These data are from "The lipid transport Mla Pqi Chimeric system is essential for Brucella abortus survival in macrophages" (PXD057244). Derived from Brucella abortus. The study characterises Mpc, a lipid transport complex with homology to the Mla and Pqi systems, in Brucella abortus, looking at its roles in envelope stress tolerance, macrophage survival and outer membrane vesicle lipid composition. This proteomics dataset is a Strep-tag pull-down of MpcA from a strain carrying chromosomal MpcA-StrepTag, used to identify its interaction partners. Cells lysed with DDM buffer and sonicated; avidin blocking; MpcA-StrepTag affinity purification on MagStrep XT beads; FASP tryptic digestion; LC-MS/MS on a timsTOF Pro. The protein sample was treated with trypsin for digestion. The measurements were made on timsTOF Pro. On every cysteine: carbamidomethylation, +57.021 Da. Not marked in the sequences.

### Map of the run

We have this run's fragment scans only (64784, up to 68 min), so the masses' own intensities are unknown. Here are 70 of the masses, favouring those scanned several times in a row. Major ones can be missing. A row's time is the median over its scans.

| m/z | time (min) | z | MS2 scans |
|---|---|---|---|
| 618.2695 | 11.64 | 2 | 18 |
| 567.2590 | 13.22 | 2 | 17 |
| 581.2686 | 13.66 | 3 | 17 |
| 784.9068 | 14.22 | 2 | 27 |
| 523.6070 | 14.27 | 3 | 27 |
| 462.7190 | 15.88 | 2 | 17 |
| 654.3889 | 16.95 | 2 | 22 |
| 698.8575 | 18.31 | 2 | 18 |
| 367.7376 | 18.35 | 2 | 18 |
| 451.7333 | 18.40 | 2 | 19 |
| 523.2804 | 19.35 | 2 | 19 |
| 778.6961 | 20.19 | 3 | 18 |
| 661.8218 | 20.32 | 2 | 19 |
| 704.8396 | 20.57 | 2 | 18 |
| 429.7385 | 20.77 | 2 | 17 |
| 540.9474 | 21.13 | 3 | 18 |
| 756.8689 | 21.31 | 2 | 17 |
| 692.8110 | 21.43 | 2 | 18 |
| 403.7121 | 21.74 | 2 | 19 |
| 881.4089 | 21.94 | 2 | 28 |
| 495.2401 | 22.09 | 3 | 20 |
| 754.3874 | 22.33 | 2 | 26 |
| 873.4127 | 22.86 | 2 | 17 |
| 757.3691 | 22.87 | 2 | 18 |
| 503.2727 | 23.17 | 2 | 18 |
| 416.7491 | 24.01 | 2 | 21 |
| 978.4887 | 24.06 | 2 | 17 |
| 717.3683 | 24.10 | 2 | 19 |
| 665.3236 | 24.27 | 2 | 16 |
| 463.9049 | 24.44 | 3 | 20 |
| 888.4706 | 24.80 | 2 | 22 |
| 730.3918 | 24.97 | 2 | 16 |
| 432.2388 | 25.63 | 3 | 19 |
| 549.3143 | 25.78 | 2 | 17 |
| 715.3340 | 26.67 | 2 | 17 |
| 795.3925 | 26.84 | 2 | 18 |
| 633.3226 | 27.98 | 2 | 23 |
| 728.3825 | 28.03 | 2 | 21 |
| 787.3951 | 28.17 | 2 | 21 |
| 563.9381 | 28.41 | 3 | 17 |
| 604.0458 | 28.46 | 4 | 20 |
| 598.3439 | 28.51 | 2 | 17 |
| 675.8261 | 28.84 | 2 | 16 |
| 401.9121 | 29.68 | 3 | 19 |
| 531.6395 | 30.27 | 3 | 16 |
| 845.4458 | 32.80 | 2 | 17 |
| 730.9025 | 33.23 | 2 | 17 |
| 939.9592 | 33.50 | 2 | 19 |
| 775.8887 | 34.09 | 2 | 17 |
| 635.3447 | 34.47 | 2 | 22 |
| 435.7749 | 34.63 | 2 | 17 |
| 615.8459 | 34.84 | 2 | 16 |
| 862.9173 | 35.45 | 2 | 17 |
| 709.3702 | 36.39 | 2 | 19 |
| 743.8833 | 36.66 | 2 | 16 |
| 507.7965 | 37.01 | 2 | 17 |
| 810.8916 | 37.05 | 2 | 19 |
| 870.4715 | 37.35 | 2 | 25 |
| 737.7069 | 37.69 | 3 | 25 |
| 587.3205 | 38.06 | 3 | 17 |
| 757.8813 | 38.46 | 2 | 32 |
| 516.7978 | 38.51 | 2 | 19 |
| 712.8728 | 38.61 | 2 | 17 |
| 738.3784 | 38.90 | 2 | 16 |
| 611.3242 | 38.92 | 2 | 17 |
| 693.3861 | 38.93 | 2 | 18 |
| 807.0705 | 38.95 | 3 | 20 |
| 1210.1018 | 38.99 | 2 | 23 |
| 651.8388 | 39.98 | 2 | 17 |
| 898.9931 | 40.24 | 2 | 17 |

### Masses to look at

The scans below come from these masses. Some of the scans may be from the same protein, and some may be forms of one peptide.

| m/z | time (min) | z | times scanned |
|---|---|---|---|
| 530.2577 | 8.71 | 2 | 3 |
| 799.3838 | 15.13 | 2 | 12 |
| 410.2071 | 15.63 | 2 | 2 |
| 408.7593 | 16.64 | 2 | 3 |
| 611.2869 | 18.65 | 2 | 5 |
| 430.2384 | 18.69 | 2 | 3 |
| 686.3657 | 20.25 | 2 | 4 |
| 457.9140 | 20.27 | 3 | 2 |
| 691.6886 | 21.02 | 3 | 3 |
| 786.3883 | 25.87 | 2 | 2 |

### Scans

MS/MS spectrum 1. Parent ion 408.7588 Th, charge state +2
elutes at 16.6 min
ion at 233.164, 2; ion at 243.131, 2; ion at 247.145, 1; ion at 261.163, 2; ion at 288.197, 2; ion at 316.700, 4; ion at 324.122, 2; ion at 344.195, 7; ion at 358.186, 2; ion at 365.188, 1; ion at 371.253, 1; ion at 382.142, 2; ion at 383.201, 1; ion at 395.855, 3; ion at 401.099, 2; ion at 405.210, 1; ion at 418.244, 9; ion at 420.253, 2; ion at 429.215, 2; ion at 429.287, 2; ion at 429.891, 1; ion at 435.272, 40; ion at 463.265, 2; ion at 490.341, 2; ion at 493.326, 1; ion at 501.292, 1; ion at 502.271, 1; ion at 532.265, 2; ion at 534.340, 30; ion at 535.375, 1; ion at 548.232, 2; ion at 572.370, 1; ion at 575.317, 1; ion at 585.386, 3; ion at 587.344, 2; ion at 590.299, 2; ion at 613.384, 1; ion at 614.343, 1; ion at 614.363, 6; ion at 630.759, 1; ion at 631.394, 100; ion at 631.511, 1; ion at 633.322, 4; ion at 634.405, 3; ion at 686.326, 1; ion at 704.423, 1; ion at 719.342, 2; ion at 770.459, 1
Plausible peptides: {"GKPVFIR": "very likely, 95%"}
From: Ubiquinol-cytochrome c reductase iron-sulfur subunit (BruAb1_1532, F8WJT4)
Ion assignments:
ion at 233.164, 2 <?>; ion at 243.131, 2 <?>; ion at 247.145, 1 <int. VF>; ion at 261.163, 2 <?>; ion at 288.197, 2 <?>; ion at 316.700, 4 <?>; ion at 324.122, 2 <?>; ion at 344.195, 7 <int. PVF>; ion at 358.186, 2 <?>; ion at 365.188, 1 <?>; ion at 371.253, 1 <?>; ion at 382.142, 2 <?>; ion at 383.201, 1 <?>; ion at 395.855, 3 <?>; ion at 401.099, 2 <?>; ion at 405.210, 1 <?>; ion at 418.244, 9 <y3-NH3>; ion at 420.253, 2 <?>; ion at 429.215, 2 <?>; ion at 429.287, 2 <?>; ion at 429.891, 1 <?>; ion at 435.272, 40 <y3>; ion at 463.265, 2 <?>; ion at 490.341, 2 <?>; ion at 493.326, 1 <?>; ion at 501.292, 1 <?>; ion at 502.271, 1 <?>; ion at 532.265, 2 <?>; ion at 534.340, 30 <y4>; ion at 535.375, 1 <?>; ion at 548.232, 2 <?>; ion at 572.370, 1 <?>; ion at 575.317, 1 <?>; ion at 585.386, 3 <?>; ion at 587.344, 2 <?>; ion at 590.299, 2 <?>; ion at 613.384, 1 <?>; ion at 614.343, 1 <?>; ion at 614.363, 6 <y5-NH3>; ion at 630.759, 1 <?>; ion at 631.394, 100 <y5>; ion at 631.511, 1 <?>; ion at 633.322, 4 <?>; ion at 634.405, 3 <?>; ion at 686.326, 1 <?>; ion at 704.423, 1 <?>; ion at 719.342, 2 <?>; ion at 770.459, 1 <?>

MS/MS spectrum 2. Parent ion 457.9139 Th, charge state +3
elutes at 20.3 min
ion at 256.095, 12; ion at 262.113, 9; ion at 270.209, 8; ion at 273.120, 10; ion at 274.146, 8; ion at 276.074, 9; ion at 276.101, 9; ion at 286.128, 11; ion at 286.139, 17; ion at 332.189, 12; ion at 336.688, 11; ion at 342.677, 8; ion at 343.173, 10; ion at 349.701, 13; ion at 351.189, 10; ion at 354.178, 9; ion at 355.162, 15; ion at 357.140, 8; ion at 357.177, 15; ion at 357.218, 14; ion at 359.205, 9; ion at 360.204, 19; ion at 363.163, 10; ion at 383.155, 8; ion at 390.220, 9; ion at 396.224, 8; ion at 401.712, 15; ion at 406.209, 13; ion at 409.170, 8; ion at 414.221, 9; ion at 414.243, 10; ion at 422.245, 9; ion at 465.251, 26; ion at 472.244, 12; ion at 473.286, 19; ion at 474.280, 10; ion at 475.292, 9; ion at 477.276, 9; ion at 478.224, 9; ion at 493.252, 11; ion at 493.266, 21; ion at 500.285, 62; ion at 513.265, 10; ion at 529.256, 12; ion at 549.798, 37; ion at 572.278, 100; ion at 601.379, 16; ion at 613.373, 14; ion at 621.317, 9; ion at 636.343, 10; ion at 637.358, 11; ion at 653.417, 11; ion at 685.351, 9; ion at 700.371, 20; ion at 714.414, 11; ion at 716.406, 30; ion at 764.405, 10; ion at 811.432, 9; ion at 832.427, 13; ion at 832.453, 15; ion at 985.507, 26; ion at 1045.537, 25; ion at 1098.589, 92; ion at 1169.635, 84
Plausible peptides: {"TTALGDLKDPNAR": "near certain, 98%"}
From: Ubiquinol-cytochrome c reductase iron-sulfur subunit (BruAb1_1532, F8WJT4)
Ion assignments:
ion at 256.095, 12 <?>; ion at 262.113, 9 <?>; ion at 270.209, 8 <?>; ion at 273.120, 10 <?>; ion at 274.146, 8 <?>; ion at 276.074, 9 <?>; ion at 276.101, 9 <?>; ion at 286.128, 11 <?>; ion at 286.139, 17 <int. LGD>; ion at 332.189, 12 <?>; ion at 336.688, 11 <?>; ion at 342.677, 8 <?>; ion at 343.173, 10 <y3-NH3>; ion at 349.701, 13 <?>; ion at 351.189, 10 <?>; ion at 354.178, 9 <?>; ion at 355.162, 15 <?>; ion at 357.140, 8 <?>; ion at 357.177, 15 <int. ALGD>; ion at 357.218, 14 <?>; ion at 359.205, 9 <?>; ion at 360.204, 19 <y3>; ion at 363.163, 10 <?>; ion at 383.155, 8 <?>; ion at 390.220, 9 <?>; ion at 396.224, 8 <?>; ion at 401.712, 15 <?>; ion at 406.209, 13 <?>; ion at 409.170, 8 <?>; ion at 414.221, 9 <?>; ion at 414.243, 10 <?>; ion at 422.245, 9 <?>; ion at 465.251, 26 <?>; ion at 472.244, 12 <?>; ion at 473.286, 19 <?>; ion at 474.280, 10 <?>; ion at 475.292, 9 <?>; ion at 477.276, 9 <?>; ion at 478.224, 9 <?>; ion at 493.252, 11 <y9^2+>; ion at 493.266, 21 <?>; ion at 500.285, 62 <?>; ion at 513.265, 10 <?>; ion at 529.256, 12 <?>; ion at 549.798, 37 <y10^2+>; ion at 572.278, 100 <y5>; ion at 601.379, 16 <?>; ion at 613.373, 14 <?>; ion at 621.317, 9 <?>; ion at 636.343, 10 <?>; ion at 637.358, 11 <?>; ion at 653.417, 11 <?>; ion at 685.351, 9 <?>; ion at 700.371, 20 <y6>; ion at 714.414, 11 <?>; ion at 716.406, 30 <?>; ion at 764.405, 10 <?>; ion at 811.432, 9 <?>; ion at 832.427, 13 <?>; ion at 832.453, 15 <?>; ion at 985.507, 26 <y9>; ion at 1045.537, 25 <?>; ion at 1098.589, 92 <y10>; ion at 1169.635, 84 <y11>

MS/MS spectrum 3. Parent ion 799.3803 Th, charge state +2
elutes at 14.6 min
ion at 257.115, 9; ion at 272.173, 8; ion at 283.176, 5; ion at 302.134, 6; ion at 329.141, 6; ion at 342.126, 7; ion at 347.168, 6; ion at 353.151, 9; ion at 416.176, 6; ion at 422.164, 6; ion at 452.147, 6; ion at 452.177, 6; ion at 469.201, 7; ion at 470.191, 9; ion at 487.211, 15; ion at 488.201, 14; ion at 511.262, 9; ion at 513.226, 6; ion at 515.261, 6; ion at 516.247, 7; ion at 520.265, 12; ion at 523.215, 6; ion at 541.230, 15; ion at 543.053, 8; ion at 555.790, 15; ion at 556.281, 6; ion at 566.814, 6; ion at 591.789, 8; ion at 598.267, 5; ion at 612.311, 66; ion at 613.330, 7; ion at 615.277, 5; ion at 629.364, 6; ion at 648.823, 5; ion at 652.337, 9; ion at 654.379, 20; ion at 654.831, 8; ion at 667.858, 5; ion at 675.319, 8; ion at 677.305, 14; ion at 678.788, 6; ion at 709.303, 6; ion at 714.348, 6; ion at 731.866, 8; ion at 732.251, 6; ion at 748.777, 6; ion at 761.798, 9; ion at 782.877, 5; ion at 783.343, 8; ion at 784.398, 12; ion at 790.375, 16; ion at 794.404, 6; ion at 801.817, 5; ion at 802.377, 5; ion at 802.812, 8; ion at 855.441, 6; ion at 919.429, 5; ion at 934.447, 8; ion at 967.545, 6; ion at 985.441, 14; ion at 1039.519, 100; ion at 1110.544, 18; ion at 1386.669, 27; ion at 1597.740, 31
Plausible peptides: unassigned
Some peaks fit a peptide that may have been co-isolated: ETANAAPSAATPPADGR (2+, m/z 798.88): 302.134 -> b3, 347.168 -> y3, 416.176 -> b4, 487.211 -> b5, 612.311 -> y6, 784.398 -> y8, 1039.519 -> y11

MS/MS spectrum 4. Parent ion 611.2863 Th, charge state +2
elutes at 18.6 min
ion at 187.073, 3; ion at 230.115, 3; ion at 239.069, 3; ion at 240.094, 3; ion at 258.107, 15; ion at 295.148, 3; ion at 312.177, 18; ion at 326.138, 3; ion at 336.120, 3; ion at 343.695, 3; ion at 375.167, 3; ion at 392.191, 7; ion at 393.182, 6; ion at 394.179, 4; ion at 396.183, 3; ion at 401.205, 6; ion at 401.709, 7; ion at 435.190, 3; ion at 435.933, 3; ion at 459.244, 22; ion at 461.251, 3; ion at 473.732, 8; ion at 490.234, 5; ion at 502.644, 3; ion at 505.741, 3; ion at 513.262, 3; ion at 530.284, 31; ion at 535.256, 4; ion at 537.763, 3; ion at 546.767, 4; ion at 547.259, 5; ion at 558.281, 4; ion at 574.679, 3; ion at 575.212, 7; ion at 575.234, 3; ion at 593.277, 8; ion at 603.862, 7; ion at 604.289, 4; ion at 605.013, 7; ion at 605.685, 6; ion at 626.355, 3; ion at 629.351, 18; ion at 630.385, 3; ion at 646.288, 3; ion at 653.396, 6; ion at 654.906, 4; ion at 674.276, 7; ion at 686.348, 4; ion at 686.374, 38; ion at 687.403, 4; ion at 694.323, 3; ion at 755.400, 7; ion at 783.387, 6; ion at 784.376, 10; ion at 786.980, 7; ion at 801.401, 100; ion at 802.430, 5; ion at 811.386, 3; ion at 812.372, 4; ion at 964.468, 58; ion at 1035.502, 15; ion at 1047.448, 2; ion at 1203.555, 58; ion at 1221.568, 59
Plausible peptides: unknown
Some peaks fit a peptide that may have been co-isolated: EGAYNGVAFHR (2+, m/z 610.79): 187.073 -> b2, 258.107 -> b3, 312.177 -> y2, 459.244 -> y3, 530.284 -> y4, 629.351 -> y5, 686.374 -> y6

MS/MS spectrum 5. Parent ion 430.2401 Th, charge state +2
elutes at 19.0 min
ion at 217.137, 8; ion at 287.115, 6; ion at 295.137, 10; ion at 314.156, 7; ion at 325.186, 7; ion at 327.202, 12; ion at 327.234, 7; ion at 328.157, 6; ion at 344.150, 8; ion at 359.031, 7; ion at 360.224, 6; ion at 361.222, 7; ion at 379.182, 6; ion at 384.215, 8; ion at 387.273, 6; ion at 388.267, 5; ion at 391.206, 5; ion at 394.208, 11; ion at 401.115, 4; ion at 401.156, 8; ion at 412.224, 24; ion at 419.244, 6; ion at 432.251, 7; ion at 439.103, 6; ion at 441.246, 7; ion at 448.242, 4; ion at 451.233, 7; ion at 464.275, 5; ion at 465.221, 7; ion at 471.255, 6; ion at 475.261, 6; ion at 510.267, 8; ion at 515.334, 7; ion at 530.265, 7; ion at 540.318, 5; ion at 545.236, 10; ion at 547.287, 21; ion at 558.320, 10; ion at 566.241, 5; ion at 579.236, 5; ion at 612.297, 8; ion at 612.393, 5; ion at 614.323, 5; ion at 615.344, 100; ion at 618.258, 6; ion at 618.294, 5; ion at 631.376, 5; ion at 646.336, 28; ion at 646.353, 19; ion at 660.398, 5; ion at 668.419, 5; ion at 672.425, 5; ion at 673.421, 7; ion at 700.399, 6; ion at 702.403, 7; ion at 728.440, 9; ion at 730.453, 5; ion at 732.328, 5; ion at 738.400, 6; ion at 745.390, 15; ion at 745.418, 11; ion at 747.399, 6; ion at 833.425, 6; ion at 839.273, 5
Plausible peptides: unidentified

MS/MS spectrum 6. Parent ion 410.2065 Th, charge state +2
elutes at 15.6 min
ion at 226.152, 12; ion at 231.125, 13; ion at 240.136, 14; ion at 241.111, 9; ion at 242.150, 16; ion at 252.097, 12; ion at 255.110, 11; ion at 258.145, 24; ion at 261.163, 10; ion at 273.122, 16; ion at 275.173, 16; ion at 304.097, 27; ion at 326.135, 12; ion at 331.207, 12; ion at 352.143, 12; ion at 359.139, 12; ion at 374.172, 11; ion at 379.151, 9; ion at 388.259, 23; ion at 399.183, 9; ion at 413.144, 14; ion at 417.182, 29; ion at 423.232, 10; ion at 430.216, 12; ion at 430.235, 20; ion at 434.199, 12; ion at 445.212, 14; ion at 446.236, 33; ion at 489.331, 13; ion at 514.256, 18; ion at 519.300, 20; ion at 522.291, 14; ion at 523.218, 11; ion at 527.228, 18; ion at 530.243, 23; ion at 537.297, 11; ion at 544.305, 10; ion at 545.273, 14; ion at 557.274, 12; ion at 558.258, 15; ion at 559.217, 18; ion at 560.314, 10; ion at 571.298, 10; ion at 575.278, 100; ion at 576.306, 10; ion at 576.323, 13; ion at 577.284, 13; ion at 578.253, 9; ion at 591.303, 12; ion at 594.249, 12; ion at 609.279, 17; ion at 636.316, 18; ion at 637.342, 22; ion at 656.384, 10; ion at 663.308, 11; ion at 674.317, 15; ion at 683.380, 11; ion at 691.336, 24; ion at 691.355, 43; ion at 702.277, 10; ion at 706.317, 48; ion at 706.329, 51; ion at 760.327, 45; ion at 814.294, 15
Plausible peptides: {"LMEDVGR": "very likely, 95%"}
From: DNA recombination protein RmuC homolog (BruAb2_0976, Q576S8)
Ion assignments:
ion at 226.152, 12 <?>; ion at 231.125, 13 <?>; ion at 240.136, 14 <?>; ion at 241.111, 9 <?>; ion at 242.150, 16 <?>; ion at 252.097, 12 <?>; ion at 255.110, 11 <?>; ion at 258.145, 24 <?>; ion at 261.163, 10 <?>; ion at 273.122, 16 <?>; ion at 275.173, 16 <?>; ion at 304.097, 27 <?>; ion at 326.135, 12 <?>; ion at 331.207, 12 <y3>; ion at 352.143, 12 <?>; ion at 359.139, 12 <?>; ion at 374.172, 11 <b3>; ion at 379.151, 9 <?>; ion at 388.259, 23 <?>; ion at 399.183, 9 <?>; ion at 413.144, 14 <?>; ion at 417.182, 29 <?>; ion at 423.232, 10 <?>; ion at 430.216, 12 <?>; ion at 430.235, 20 <?>; ion at 434.199, 12 <?>; ion at 445.212, 14 <?>; ion at 446.236, 33 <y4>; ion at 489.331, 13 <?>; ion at 514.256, 18 <?>; ion at 519.300, 20 <?>; ion at 522.291, 14 <?>; ion at 523.218, 11 <?>; ion at 527.228, 18 <?>; ion at 530.243, 23 <?>; ion at 537.297, 11 <?>; ion at 544.305, 10 <?>; ion at 545.273, 14 <?>; ion at 557.274, 12 <?>; ion at 558.258, 15 <?>; ion at 559.217, 18 <?>; ion at 560.314, 10 <?>; ion at 571.298, 10 <?>; ion at 575.278, 100 <y5>; ion at 576.306, 10 <?>; ion at 576.323, 13 <?>; ion at 577.284, 13 <?>; ion at 578.253, 9 <?>; ion at 591.303, 12 <?>; ion at 594.249, 12 <?>; ion at 609.279, 17 <?>; ion at 636.316, 18 <?>; ion at 637.342, 22 <?>; ion at 656.384, 10 <?>; ion at 663.308, 11 <?>; ion at 674.317, 15 <?>; ion at 683.380, 11 <?>; ion at 691.336, 24 <?>; ion at 691.355, 43 <?>; ion at 702.277, 10 <?>; ion at 706.317, 48 <y6>; ion at 706.329, 51 <?>; ion at 760.327, 45 <?>; ion at 814.294, 15 <?>

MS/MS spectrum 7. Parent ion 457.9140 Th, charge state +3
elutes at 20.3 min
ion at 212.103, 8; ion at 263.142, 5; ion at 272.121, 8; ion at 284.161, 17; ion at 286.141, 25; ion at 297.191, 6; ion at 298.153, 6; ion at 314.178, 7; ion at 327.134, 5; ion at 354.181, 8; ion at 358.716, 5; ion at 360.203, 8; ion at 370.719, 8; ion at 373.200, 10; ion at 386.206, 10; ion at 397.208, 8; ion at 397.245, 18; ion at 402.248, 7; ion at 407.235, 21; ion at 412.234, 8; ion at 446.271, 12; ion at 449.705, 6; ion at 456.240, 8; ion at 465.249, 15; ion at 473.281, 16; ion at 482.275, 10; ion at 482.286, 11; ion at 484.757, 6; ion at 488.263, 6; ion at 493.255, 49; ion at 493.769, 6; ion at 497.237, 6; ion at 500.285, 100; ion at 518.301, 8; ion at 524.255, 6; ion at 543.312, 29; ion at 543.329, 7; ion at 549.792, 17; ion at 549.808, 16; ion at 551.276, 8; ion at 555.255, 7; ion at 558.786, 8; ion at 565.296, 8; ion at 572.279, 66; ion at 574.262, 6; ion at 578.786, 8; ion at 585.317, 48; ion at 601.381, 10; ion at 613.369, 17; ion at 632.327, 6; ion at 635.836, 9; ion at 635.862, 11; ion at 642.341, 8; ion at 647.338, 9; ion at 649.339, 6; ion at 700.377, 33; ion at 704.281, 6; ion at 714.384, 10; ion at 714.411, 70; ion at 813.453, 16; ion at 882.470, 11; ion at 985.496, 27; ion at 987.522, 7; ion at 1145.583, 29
Same precursor as scan 2 and at about the same time. The peaks in common include scan 2's y3, y5, y6, y9, y9^2+ and y10^2+.
Plausible peptides: {"TTALGDLKDPNAR": "near certain, 99%"}
From: Ubiquinol-cytochrome c reductase iron-sulfur subunit (BruAb1_1532, F8WJT4)
Ion assignments:
ion at 212.103, 8 <?>; ion at 263.142, 5 <?>; ion at 272.121, 8 <?>; ion at 284.161, 17 <?>; ion at 286.141, 25 <int. LGD>; ion at 297.191, 6 <?>; ion at 298.153, 6 <?>; ion at 314.178, 7 <?>; ion at 327.134, 5 <?>; ion at 354.181, 8 <?>; ion at 358.716, 5 <?>; ion at 360.203, 8 <y3>; ion at 370.719, 8 <?>; ion at 373.200, 10 <?>; ion at 386.206, 10 <?>; ion at 397.208, 8 <?>; ion at 397.245, 18 <?>; ion at 402.248, 7 <?>; ion at 407.235, 21 <y7^2+>; ion at 412.234, 8 <?>; ion at 446.271, 12 <?>; ion at 449.705, 6 <?>; ion at 456.240, 8 <y8-NH3^2+>; ion at 465.249, 15 <?>; ion at 473.281, 16 <?>; ion at 482.275, 10 <?>; ion at 482.286, 11 <?>; ion at 484.757, 6 <?>; ion at 488.263, 6 <?>; ion at 493.255, 49 <y9^2+>; ion at 493.769, 6 <?>; ion at 497.237, 6 <?>; ion at 500.285, 100 <?>; ion at 518.301, 8 <?>; ion at 524.255, 6 <?>; ion at 543.312, 29 <?>; ion at 543.329, 7 <?>; ion at 549.792, 17 <y10^2+>; ion at 549.808, 16 <?>; ion at 551.276, 8 <?>; ion at 555.255, 7 <y5-NH3>; ion at 558.786, 8 <?>; ion at 565.296, 8 <?>; ion at 572.279, 66 <y5>; ion at 574.262, 6 <?>; ion at 578.786, 8 <?>; ion at 585.317, 48 <y11^2+>; ion at 601.381, 10 <?>; ion at 613.369, 17 <?>; ion at 632.327, 6 <?>; ion at 635.836, 9 <y12^2+>; ion at 635.862, 11 <?>; ion at 642.341, 8 <?>; ion at 647.338, 9 <?>; ion at 649.339, 6 <?>; ion at 700.377, 33 <y6>; ion at 704.281, 6 <?>; ion at 714.384, 10 <?>; ion at 714.411, 70 <?>; ion at 813.453, 16 <y7>; ion at 882.470, 11 <?>; ion at 985.496, 27 <y9>; ion at 987.522, 7 <?>; ion at 1145.583, 29 <?>

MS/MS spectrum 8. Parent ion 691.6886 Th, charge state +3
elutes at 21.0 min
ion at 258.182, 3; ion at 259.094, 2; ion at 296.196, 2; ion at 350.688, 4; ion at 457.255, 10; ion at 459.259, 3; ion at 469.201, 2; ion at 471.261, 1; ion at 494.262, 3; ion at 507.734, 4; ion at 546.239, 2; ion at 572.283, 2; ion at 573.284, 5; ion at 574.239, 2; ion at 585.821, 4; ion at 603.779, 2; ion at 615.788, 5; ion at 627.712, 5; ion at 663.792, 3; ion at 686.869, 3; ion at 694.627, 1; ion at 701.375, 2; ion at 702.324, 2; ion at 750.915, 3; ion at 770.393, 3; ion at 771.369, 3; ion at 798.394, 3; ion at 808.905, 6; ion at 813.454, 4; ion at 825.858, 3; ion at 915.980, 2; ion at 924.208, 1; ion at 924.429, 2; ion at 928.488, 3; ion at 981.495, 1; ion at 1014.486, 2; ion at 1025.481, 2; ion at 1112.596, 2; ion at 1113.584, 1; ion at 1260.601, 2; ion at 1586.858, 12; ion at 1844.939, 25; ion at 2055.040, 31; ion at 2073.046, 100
Plausible peptides: {"EVEESKTTALGDLKDPNAR": "near certain, 99%"}
From: Ubiquinol-cytochrome c reductase iron-sulfur subunit (BruAb1_1532, F8WJT4)
Ion assignments:
ion at 258.182, 3 <?>; ion at 259.094, 2 <?>; ion at 296.196, 2 <?>; ion at 350.688, 4 <y6^2+>; ion at 457.255, 10 <y4>; ion at 459.259, 3 <?>; ion at 469.201, 2 <b4-H2O>; ion at 471.261, 1 <?>; ion at 494.262, 3 <?>; ion at 507.734, 4 <?>; ion at 546.239, 2 <a5>; ion at 572.283, 2 <y5>; ion at 573.284, 5 <b11^2+>; ion at 574.239, 2 <b5>; ion at 585.821, 4 <?>; ion at 603.779, 2 <?>; ion at 615.788, 5 <?>; ion at 627.712, 5 <?>; ion at 663.792, 3 <?>; ion at 686.869, 3 <?>; ion at 694.627, 1 <?>; ion at 701.375, 2 <?>; ion at 702.324, 2 <b6>; ion at 750.915, 3 <?>; ion at 770.393, 3 <?>; ion at 771.369, 3 <?>; ion at 798.394, 3 <?>; ion at 808.905, 6 <b15^2+>; ion at 813.454, 4 <y7>; ion at 825.858, 3 <?>; ion at 915.980, 2 <?>; ion at 924.208, 1 <?>; ion at 924.429, 2 <?>; ion at 928.488, 3 <y8>; ion at 981.495, 1 <?>; ion at 1014.486, 2 <?>; ion at 1025.481, 2 <?>; ion at 1112.596, 2 <?>; ion at 1113.584, 1 <?>; ion at 1260.601, 2 <b12>; ion at 1586.858, 12 <y15>; ion at 1844.939, 25 <y17>; ion at 2055.040, 31 <?>; ion at 2073.046, 100 <prec>

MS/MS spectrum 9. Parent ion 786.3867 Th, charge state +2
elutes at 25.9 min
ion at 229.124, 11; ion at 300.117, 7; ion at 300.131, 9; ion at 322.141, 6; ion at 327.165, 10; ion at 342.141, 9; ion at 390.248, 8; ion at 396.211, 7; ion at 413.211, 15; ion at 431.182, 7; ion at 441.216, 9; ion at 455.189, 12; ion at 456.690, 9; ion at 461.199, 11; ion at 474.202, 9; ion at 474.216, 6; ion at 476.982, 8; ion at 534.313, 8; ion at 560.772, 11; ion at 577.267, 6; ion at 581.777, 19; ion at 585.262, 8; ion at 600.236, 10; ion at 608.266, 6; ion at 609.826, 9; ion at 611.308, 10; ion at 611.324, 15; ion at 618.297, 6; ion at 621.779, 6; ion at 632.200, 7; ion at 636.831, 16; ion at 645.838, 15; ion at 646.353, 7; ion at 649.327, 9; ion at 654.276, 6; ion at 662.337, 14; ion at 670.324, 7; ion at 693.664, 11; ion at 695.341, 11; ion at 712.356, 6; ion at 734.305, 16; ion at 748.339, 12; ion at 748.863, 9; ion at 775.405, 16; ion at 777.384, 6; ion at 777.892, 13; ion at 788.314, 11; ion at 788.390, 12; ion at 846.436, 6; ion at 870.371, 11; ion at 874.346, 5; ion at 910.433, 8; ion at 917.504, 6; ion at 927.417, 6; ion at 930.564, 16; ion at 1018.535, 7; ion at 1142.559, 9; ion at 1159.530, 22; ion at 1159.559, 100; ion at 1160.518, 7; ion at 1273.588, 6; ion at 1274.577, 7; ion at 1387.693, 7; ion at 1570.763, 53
Plausible peptides: {"NANLPTDAEATDLAR": "very likely, 90%"}
From: Ubiquinol-cytochrome c reductase iron-sulfur subunit (BruAb1_1532, F8WJT4)
Ion assignments:
ion at 229.124, 11 <?>; ion at 300.117, 7 <?>; ion at 300.131, 9 <b3>; ion at 322.141, 6 <?>; ion at 327.165, 10 <?>; ion at 342.141, 9 <?>; ion at 390.248, 8 <?>; ion at 396.211, 7 <?>; ion at 413.211, 15 <b4>; ion at 431.182, 7 <?>; ion at 441.216, 9 <?>; ion at 455.189, 12 <?>; ion at 456.690, 9 <?>; ion at 461.199, 11 <?>; ion at 474.202, 9 <?>; ion at 474.216, 6 <?>; ion at 476.982, 8 <?>; ion at 534.313, 8 <?>; ion at 560.772, 11 <?>; ion at 577.267, 6 <?>; ion at 581.777, 19 <?>; ion at 585.262, 8 <?>; ion at 600.236, 10 <?>; ion at 608.266, 6 <?>; ion at 609.826, 9 <?>; ion at 611.308, 10 <b6>; ion at 611.324, 15 <?>; ion at 618.297, 6 <?>; ion at 621.779, 6 <?>; ion at 632.200, 7 <?>; ion at 636.831, 16 <y12^2+>; ion at 645.838, 15 <?>; ion at 646.353, 7 <y6>; ion at 649.327, 9 <?>; ion at 654.276, 6 <?>; ion at 662.337, 14 <?>; ion at 670.324, 7 <?>; ion at 693.664, 11 <?>; ion at 695.341, 11 <?>; ion at 712.356, 6 <?>; ion at 734.305, 16 <?>; ion at 748.339, 12 <?>; ion at 748.863, 9 <?>; ion at 775.405, 16 <y7>; ion at 777.384, 6 <prec-H2O^2+>; ion at 777.892, 13 <?>; ion at 788.314, 11 <?>; ion at 788.390, 12 <?>; ion at 846.436, 6 <y8>; ion at 870.371, 11 <?>; ion at 874.346, 5 <?>; ion at 910.433, 8 <?>; ion at 917.504, 6 <?>; ion at 927.417, 6 <?>; ion at 930.564, 16 <?>; ion at 1018.535, 7 <?>; ion at 1142.559, 9 <?>; ion at 1159.530, 22 <?>; ion at 1159.559, 100 <y11>; ion at 1160.518, 7 <?>; ion at 1273.588, 6 <?>; ion at 1274.577, 7 <?>; ion at 1387.693, 7 <?>; ion at 1570.763, 53 <?>

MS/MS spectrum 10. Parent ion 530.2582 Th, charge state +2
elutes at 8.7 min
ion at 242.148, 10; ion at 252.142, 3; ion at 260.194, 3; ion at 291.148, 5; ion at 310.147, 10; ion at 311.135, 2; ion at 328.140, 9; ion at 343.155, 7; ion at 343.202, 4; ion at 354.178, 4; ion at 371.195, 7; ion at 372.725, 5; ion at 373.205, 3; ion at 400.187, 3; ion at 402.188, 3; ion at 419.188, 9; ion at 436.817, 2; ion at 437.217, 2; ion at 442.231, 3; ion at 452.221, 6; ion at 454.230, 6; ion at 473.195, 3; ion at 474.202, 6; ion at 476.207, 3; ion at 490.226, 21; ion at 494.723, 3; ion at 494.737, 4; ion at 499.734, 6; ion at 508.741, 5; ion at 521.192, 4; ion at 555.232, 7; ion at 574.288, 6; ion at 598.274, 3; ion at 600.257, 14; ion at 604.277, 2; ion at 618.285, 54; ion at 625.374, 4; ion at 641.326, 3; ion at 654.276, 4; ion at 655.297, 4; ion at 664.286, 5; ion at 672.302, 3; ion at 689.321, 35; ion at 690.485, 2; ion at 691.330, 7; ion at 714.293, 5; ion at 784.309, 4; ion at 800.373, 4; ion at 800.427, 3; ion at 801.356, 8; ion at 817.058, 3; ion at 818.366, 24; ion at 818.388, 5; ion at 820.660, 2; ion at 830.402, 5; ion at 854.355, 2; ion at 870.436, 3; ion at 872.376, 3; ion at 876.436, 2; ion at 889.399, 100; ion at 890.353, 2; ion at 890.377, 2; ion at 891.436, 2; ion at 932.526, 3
Plausible peptides: {"AVAEAQAEDR": "near certain, 99%"}
From: DNA recombination protein RmuC homolog (BruAb2_0976, Q576S8)
Ion assignments:
ion at 242.148, 10 <b3>; ion at 252.142, 3 <?>; ion at 260.194, 3 <?>; ion at 291.148, 5 <?>; ion at 310.147, 10 <?>; ion at 311.135, 2 <?>; ion at 328.140, 9 <?>; ion at 343.155, 7 <?>; ion at 343.202, 4 <?>; ion at 354.178, 4 <?>; ion at 371.195, 7 <b4>; ion at 372.725, 5 <?>; ion at 373.205, 3 <?>; ion at 400.187, 3 <int. AEAQ>; ion at 402.188, 3 <?>; ion at 419.188, 9 <y3>; ion at 436.817, 2 <?>; ion at 437.217, 2 <?>; ion at 442.231, 3 <b5>; ion at 452.221, 6 <?>; ion at 454.230, 6 <?>; ion at 473.195, 3 <y4-NH3>; ion at 474.202, 6 <?>; ion at 476.207, 3 <?>; ion at 490.226, 21 <y4>; ion at 494.723, 3 <?>; ion at 494.737, 4 <y9^2+>; ion at 499.734, 6 <?>; ion at 508.741, 5 <?>; ion at 521.192, 4 <?>; ion at 555.232, 7 <?>; ion at 574.288, 6 <?>; ion at 598.274, 3 <?>; ion at 600.257, 14 <?>; ion at 604.277, 2 <?>; ion at 618.285, 54 <y5>; ion at 625.374, 4 <?>; ion at 641.326, 3 <b7>; ion at 654.276, 4 <?>; ion at 655.297, 4 <?>; ion at 664.286, 5 <?>; ion at 672.302, 3 <y6-NH3>; ion at 689.321, 35 <y6>; ion at 690.485, 2 <?>; ion at 691.330, 7 <?>; ion at 714.293, 5 <?>; ion at 784.309, 4 <?>; ion at 800.373, 4 <?>; ion at 800.427, 3 <?>; ion at 801.356, 8 <?>; ion at 817.058, 3 <?>; ion at 818.366, 24 <y7>; ion at 818.388, 5 <?>; ion at 820.660, 2 <?>; ion at 830.402, 5 <?>; ion at 854.355, 2 <?>; ion at 870.436, 3 <?>; ion at 872.376, 3 <y8-NH3>; ion at 876.436, 2 <?>; ion at 889.399, 100 <y8>; ion at 890.353, 2 <?>; ion at 890.377, 2 <?>; ion at 891.436, 2 <?>; ion at 932.526, 3 <?>

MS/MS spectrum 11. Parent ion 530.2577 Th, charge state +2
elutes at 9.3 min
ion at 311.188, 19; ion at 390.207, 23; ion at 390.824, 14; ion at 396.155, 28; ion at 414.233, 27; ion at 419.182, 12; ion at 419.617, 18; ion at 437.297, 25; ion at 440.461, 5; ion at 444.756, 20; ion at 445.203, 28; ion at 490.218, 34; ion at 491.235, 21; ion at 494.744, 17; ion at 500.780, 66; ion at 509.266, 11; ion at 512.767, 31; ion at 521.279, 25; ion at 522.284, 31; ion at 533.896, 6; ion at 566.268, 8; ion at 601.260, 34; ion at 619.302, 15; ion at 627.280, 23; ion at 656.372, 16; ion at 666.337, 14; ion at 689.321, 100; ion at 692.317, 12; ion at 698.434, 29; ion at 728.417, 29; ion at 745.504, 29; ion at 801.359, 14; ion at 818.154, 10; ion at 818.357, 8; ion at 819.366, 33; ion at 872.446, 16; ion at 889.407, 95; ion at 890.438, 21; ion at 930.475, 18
Same precursor as scan 10. Recurring here: scan 10's y3, y4, y6, y7, y8 and y9^2+.
Plausible peptides: {"AVAEAQAEDR": "near certain, 99%"}
From: DNA recombination protein RmuC homolog (BruAb2_0976, Q576S8)
Ion assignments:
ion at 311.188, 19 <?>; ion at 390.207, 23 <?>; ion at 390.824, 14 <?>; ion at 396.155, 28 <?>; ion at 414.233, 27 <?>; ion at 419.182, 12 <y3>; ion at 419.617, 18 <?>; ion at 437.297, 25 <?>; ion at 440.461, 5 <?>; ion at 444.756, 20 <?>; ion at 445.203, 28 <y8^2+>; ion at 490.218, 34 <y4>; ion at 491.235, 21 <?>; ion at 494.744, 17 <y9^2+>; ion at 500.780, 66 <?>; ion at 509.266, 11 <?>; ion at 512.767, 31 <?>; ion at 521.279, 25 <?>; ion at 522.284, 31 <?>; ion at 533.896, 6 <?>; ion at 566.268, 8 <?>; ion at 601.260, 34 <y5-NH3>; ion at 619.302, 15 <?>; ion at 627.280, 23 <?>; ion at 656.372, 16 <?>; ion at 666.337, 14 <?>; ion at 689.321, 100 <y6>; ion at 692.317, 12 <?>; ion at 698.434, 29 <?>; ion at 728.417, 29 <?>; ion at 745.504, 29 <?>; ion at 801.359, 14 <?>; ion at 818.154, 10 <?>; ion at 818.357, 8 <y7>; ion at 819.366, 33 <?>; ion at 872.446, 16 <?>; ion at 889.407, 95 <y8>; ion at 890.438, 21 <?>; ion at 930.475, 18 <?>

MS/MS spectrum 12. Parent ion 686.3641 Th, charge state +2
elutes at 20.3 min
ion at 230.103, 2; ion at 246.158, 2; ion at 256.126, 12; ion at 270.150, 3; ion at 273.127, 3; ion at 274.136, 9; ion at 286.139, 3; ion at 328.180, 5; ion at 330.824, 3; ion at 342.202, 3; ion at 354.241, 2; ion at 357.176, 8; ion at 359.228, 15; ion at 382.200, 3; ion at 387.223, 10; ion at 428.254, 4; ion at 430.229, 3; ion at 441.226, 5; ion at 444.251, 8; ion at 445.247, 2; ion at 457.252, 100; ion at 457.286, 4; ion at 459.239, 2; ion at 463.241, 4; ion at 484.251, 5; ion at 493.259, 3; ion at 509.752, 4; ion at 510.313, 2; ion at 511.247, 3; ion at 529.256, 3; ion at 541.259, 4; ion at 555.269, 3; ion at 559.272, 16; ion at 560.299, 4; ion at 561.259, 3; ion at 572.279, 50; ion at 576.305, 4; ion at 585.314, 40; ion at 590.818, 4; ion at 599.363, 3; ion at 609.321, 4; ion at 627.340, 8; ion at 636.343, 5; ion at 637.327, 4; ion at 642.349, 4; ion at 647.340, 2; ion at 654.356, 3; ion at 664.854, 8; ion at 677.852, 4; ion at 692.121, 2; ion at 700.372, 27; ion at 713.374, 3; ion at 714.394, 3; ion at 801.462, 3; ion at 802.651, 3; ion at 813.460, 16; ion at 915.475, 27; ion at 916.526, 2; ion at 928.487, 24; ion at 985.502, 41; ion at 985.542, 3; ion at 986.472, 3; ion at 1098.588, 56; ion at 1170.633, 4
The same neutral mass as scan 2, at another charge and at about the same time. The peaks in common include that scan's y5, y6, y9, y9^2+ and y10.
Plausible peptides: {"TTALGDLKDPNAR": "near certain, 99%"}
From: Ubiquinol-cytochrome c reductase iron-sulfur subunit (BruAb1_1532, F8WJT4)
Ion assignments:
ion at 230.103, 2 <?>; ion at 246.158, 2 <y2>; ion at 256.126, 12 <b3-H2O>; ion at 270.150, 3 <?>; ion at 273.127, 3 <?>; ion at 274.136, 9 <b3>; ion at 286.139, 3 <int. LGD>; ion at 328.180, 5 <?>; ion at 330.824, 3 <?>; ion at 342.202, 3 <?>; ion at 354.241, 2 <?>; ion at 357.176, 8 <int. ALGD>; ion at 359.228, 15 <a4>; ion at 382.200, 3 <?>; ion at 387.223, 10 <b4>; ion at 428.254, 4 <?>; ion at 430.229, 3 <?>; ion at 441.226, 5 <?>; ion at 444.251, 8 <b5>; ion at 445.247, 2 <?>; ion at 457.252, 100 <y4>; ion at 457.286, 4 <?>; ion at 459.239, 2 <?>; ion at 463.241, 4 <?>; ion at 484.251, 5 <y9-H2O^2+>; ion at 493.259, 3 <y9^2+>; ion at 509.752, 4 <?>; ion at 510.313, 2 <?>; ion at 511.247, 3 <?>; ion at 529.256, 3 <?>; ion at 541.259, 4 <b6-H2O>; ion at 555.269, 3 <b11-NH3^2+>; ion at 559.272, 16 <b6>; ion at 560.299, 4 <?>; ion at 561.259, 3 <?>; ion at 572.279, 50 <y5>; ion at 576.305, 4 <y11-H2O^2+>; ion at 585.314, 40 <y11^2+>; ion at 590.818, 4 <?>; ion at 599.363, 3 <?>; ion at 609.321, 4 <?>; ion at 627.340, 8 <y12-NH3^2+>; ion at 636.343, 5 <?>; ion at 637.327, 4 <?>; ion at 642.349, 4 <?>; ion at 647.340, 2 <?>; ion at 654.356, 3 <b7-H2O>; ion at 664.854, 8 <?>; ion at 677.852, 4 <prec-NH3^2+>; ion at 692.121, 2 <?>; ion at 700.372, 27 <y6>; ion at 713.374, 3 <?>; ion at 714.394, 3 <?>; ion at 801.462, 3 <?>; ion at 802.651, 3 <?>; ion at 813.460, 16 <y7>; ion at 915.475, 27 <b9>; ion at 916.526, 2 <?>; ion at 928.487, 24 <y8>; ion at 985.502, 41 <y9>; ion at 985.542, 3 <?>; ion at 986.472, 3 <?>; ion at 1098.588, 56 <y10>; ion at 1170.633, 4 <?>

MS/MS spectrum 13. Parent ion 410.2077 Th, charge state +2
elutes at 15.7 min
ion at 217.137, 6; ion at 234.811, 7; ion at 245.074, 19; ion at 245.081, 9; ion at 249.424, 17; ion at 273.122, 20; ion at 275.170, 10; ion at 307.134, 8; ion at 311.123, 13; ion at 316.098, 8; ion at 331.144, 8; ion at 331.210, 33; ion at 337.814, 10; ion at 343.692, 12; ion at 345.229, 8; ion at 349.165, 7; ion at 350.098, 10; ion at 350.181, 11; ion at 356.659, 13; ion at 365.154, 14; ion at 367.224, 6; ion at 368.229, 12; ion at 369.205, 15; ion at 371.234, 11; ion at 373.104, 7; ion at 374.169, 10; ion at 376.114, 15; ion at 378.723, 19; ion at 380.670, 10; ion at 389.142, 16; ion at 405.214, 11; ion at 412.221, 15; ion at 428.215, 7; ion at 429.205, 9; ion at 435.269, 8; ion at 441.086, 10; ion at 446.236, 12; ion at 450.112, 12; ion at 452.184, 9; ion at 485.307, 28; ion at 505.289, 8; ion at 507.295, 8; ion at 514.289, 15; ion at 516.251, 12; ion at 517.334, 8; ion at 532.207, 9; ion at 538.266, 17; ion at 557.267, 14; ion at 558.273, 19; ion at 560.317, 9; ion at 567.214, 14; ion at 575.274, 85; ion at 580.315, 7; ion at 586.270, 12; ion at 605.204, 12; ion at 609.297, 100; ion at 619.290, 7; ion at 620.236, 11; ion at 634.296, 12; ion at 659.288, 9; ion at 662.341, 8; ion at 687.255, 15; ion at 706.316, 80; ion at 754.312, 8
Same precursor as scan 6 and at about the same time. The peaks in common include scan 6's b3, y3, y4, y5 and y6.
Plausible peptides: {"LMEDVGR": "very likely, 95%"}
From: DNA recombination protein RmuC homolog (BruAb2_0976, Q576S8)
Ion assignments:
ion at 217.137, 6 <a2>; ion at 234.811, 7 <?>; ion at 245.074, 19 <?>; ion at 245.081, 9 <?>; ion at 249.424, 17 <?>; ion at 273.122, 20 <?>; ion at 275.170, 10 <?>; ion at 307.134, 8 <?>; ion at 311.123, 13 <?>; ion at 316.098, 8 <?>; ion at 331.144, 8 <?>; ion at 331.210, 33 <y3>; ion at 337.814, 10 <?>; ion at 343.692, 12 <?>; ion at 345.229, 8 <?>; ion at 349.165, 7 <?>; ion at 350.098, 10 <?>; ion at 350.181, 11 <?>; ion at 356.659, 13 <?>; ion at 365.154, 14 <?>; ion at 367.224, 6 <?>; ion at 368.229, 12 <?>; ion at 369.205, 15 <?>; ion at 371.234, 11 <?>; ion at 373.104, 7 <?>; ion at 374.169, 10 <b3>; ion at 376.114, 15 <int. MED>; ion at 378.723, 19 <?>; ion at 380.670, 10 <?>; ion at 389.142, 16 <?>; ion at 405.214, 11 <?>; ion at 412.221, 15 <?>; ion at 428.215, 7 <?>; ion at 429.205, 9 <y4-NH3>; ion at 435.269, 8 <?>; ion at 441.086, 10 <?>; ion at 446.236, 12 <y4>; ion at 450.112, 12 <?>; ion at 452.184, 9 <?>; ion at 485.307, 28 <?>; ion at 505.289, 8 <?>; ion at 507.295, 8 <?>; ion at 514.289, 15 <?>; ion at 516.251, 12 <?>; ion at 517.334, 8 <?>; ion at 532.207, 9 <?>; ion at 538.266, 17 <?>; ion at 557.267, 14 <y5-H2O>; ion at 558.273, 19 <?>; ion at 560.317, 9 <?>; ion at 567.214, 14 <?>; ion at 575.274, 85 <y5>; ion at 580.315, 7 <?>; ion at 586.270, 12 <?>; ion at 605.204, 12 <?>; ion at 609.297, 100 <?>; ion at 619.290, 7 <?>; ion at 620.236, 11 <?>; ion at 634.296, 12 <?>; ion at 659.288, 9 <?>; ion at 662.341, 8 <?>; ion at 687.255, 15 <?>; ion at 706.316, 80 <y6>; ion at 754.312, 8 <?>

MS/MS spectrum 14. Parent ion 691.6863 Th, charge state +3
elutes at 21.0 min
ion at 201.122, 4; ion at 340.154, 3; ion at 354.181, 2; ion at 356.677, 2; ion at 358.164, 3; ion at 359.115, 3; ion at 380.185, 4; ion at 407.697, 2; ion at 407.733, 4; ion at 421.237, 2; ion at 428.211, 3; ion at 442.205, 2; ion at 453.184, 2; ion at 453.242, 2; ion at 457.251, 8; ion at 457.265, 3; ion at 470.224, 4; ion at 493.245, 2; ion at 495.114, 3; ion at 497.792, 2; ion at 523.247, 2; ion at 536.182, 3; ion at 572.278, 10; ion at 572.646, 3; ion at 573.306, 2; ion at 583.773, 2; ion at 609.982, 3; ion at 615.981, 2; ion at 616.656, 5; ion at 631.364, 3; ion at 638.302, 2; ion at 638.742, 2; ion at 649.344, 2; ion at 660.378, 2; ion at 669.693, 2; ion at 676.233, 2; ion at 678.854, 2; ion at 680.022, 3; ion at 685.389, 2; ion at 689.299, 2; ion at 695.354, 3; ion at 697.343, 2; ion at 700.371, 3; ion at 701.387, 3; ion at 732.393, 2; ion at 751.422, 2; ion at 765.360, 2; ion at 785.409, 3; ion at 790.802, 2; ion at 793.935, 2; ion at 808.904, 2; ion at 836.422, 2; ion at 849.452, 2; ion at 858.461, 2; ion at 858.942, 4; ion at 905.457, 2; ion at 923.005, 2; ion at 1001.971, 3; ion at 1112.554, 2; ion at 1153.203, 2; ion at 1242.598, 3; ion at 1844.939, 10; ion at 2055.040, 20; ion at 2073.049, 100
Same precursor as scan 8 and at about the same time. Recurring here: scan 8's b15^2+, y4, y5 and y17.
Plausible peptides: {"EVEESKTTALGDLKDPNAR": "very likely, 90%"}
From: Ubiquinol-cytochrome c reductase iron-sulfur subunit (BruAb1_1532, F8WJT4)
Ion assignments:
ion at 201.122, 4 <a2>; ion at 340.154, 3 <b3-H2O>; ion at 354.181, 2 <?>; ion at 356.677, 2 <?>; ion at 358.164, 3 <b3>; ion at 359.115, 3 <?>; ion at 380.185, 4 <?>; ion at 407.697, 2 <?>; ion at 407.733, 4 <?>; ion at 421.237, 2 <?>; ion at 428.211, 3 <?>; ion at 442.205, 2 <?>; ion at 453.184, 2 <?>; ion at 453.242, 2 <?>; ion at 457.251, 8 <y4>; ion at 457.265, 3 <?>; ion at 470.224, 4 <?>; ion at 493.245, 2 <?>; ion at 495.114, 3 <?>; ion at 497.792, 2 <?>; ion at 523.247, 2 <?>; ion at 536.182, 3 <?>; ion at 572.278, 10 <y5>; ion at 572.646, 3 <?>; ion at 573.306, 2 <?>; ion at 583.773, 2 <?>; ion at 609.982, 3 <?>; ion at 615.981, 2 <?>; ion at 616.656, 5 <?>; ion at 631.364, 3 <?>; ion at 638.302, 2 <?>; ion at 638.742, 2 <?>; ion at 649.344, 2 <?>; ion at 660.378, 2 <?>; ion at 669.693, 2 <?>; ion at 676.233, 2 <?>; ion at 678.854, 2 <?>; ion at 680.022, 3 <?>; ion at 685.389, 2 <?>; ion at 689.299, 2 <?>; ion at 695.354, 3 <?>; ion at 697.343, 2 <?>; ion at 700.371, 3 <y6>; ion at 701.387, 3 <?>; ion at 732.393, 2 <?>; ion at 751.422, 2 <?>; ion at 765.360, 2 <?>; ion at 785.409, 3 <y15-NH3^2+>; ion at 790.802, 2 <?>; ion at 793.935, 2 <y15^2+>; ion at 808.904, 2 <b15^2+>; ion at 836.422, 2 <?>; ion at 849.452, 2 <y16-H2O^2+>; ion at 858.461, 2 <y16^2+>; ion at 858.942, 4 <?>; ion at 905.457, 2 <b17-H2O^2+>; ion at 923.005, 2 <?>; ion at 1001.971, 3 <?>; ion at 1112.554, 2 <?>; ion at 1153.203, 2 <?>; ion at 1242.598, 3 <b12-H2O>; ion at 1844.939, 10 <y17>; ion at 2055.040, 20 <?>; ion at 2073.049, 100 <prec>

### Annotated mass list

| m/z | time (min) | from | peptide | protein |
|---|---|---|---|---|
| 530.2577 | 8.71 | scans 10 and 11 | AVAEAQAEDR | DNA recombination protein RmuC homolog (Q576S8) |
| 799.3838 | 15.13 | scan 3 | no label | - |
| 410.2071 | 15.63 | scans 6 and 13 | LMEDVGR | DNA recombination protein RmuC homolog (Q576S8) |
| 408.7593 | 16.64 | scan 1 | GKPVFIR | Ubiquinol-cytochrome c reductase iron-sulfur subunit (F8WJT4) |
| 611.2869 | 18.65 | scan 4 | no label | - |
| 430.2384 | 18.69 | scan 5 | no label | - |
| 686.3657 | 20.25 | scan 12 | TTALGDLKDPNAR | Ubiquinol-cytochrome c reductase iron-sulfur subunit (F8WJT4) |
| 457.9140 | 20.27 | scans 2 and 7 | TTALGDLKDPNAR | Ubiquinol-cytochrome c reductase iron-sulfur subunit (F8WJT4) |
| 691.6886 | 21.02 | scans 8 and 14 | EVEESKTTALGDLKDPNAR | Ubiquinol-cytochrome c reductase iron-sulfur subunit (F8WJT4) |
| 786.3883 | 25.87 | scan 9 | NANLPTDAEATDLAR | Ubiquinol-cytochrome c reductase iron-sulfur subunit (F8WJT4) |

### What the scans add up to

- Scans 1, 2, 7, 8, 9, 12 and 14: 4 peptides of Ubiquinol-cytochrome c reductase iron-sulfur subunit (BruAb1_1532, F8WJT4). These scans cover residues 69-75 and 81-114 of its 187 residues.
- Scans 6, 10, 11 and 13: 2 peptides of DNA recombination protein RmuC homolog (BruAb2_0976, Q576S8). These scans cover residues 51-60 and 331-337 of its 407 residues.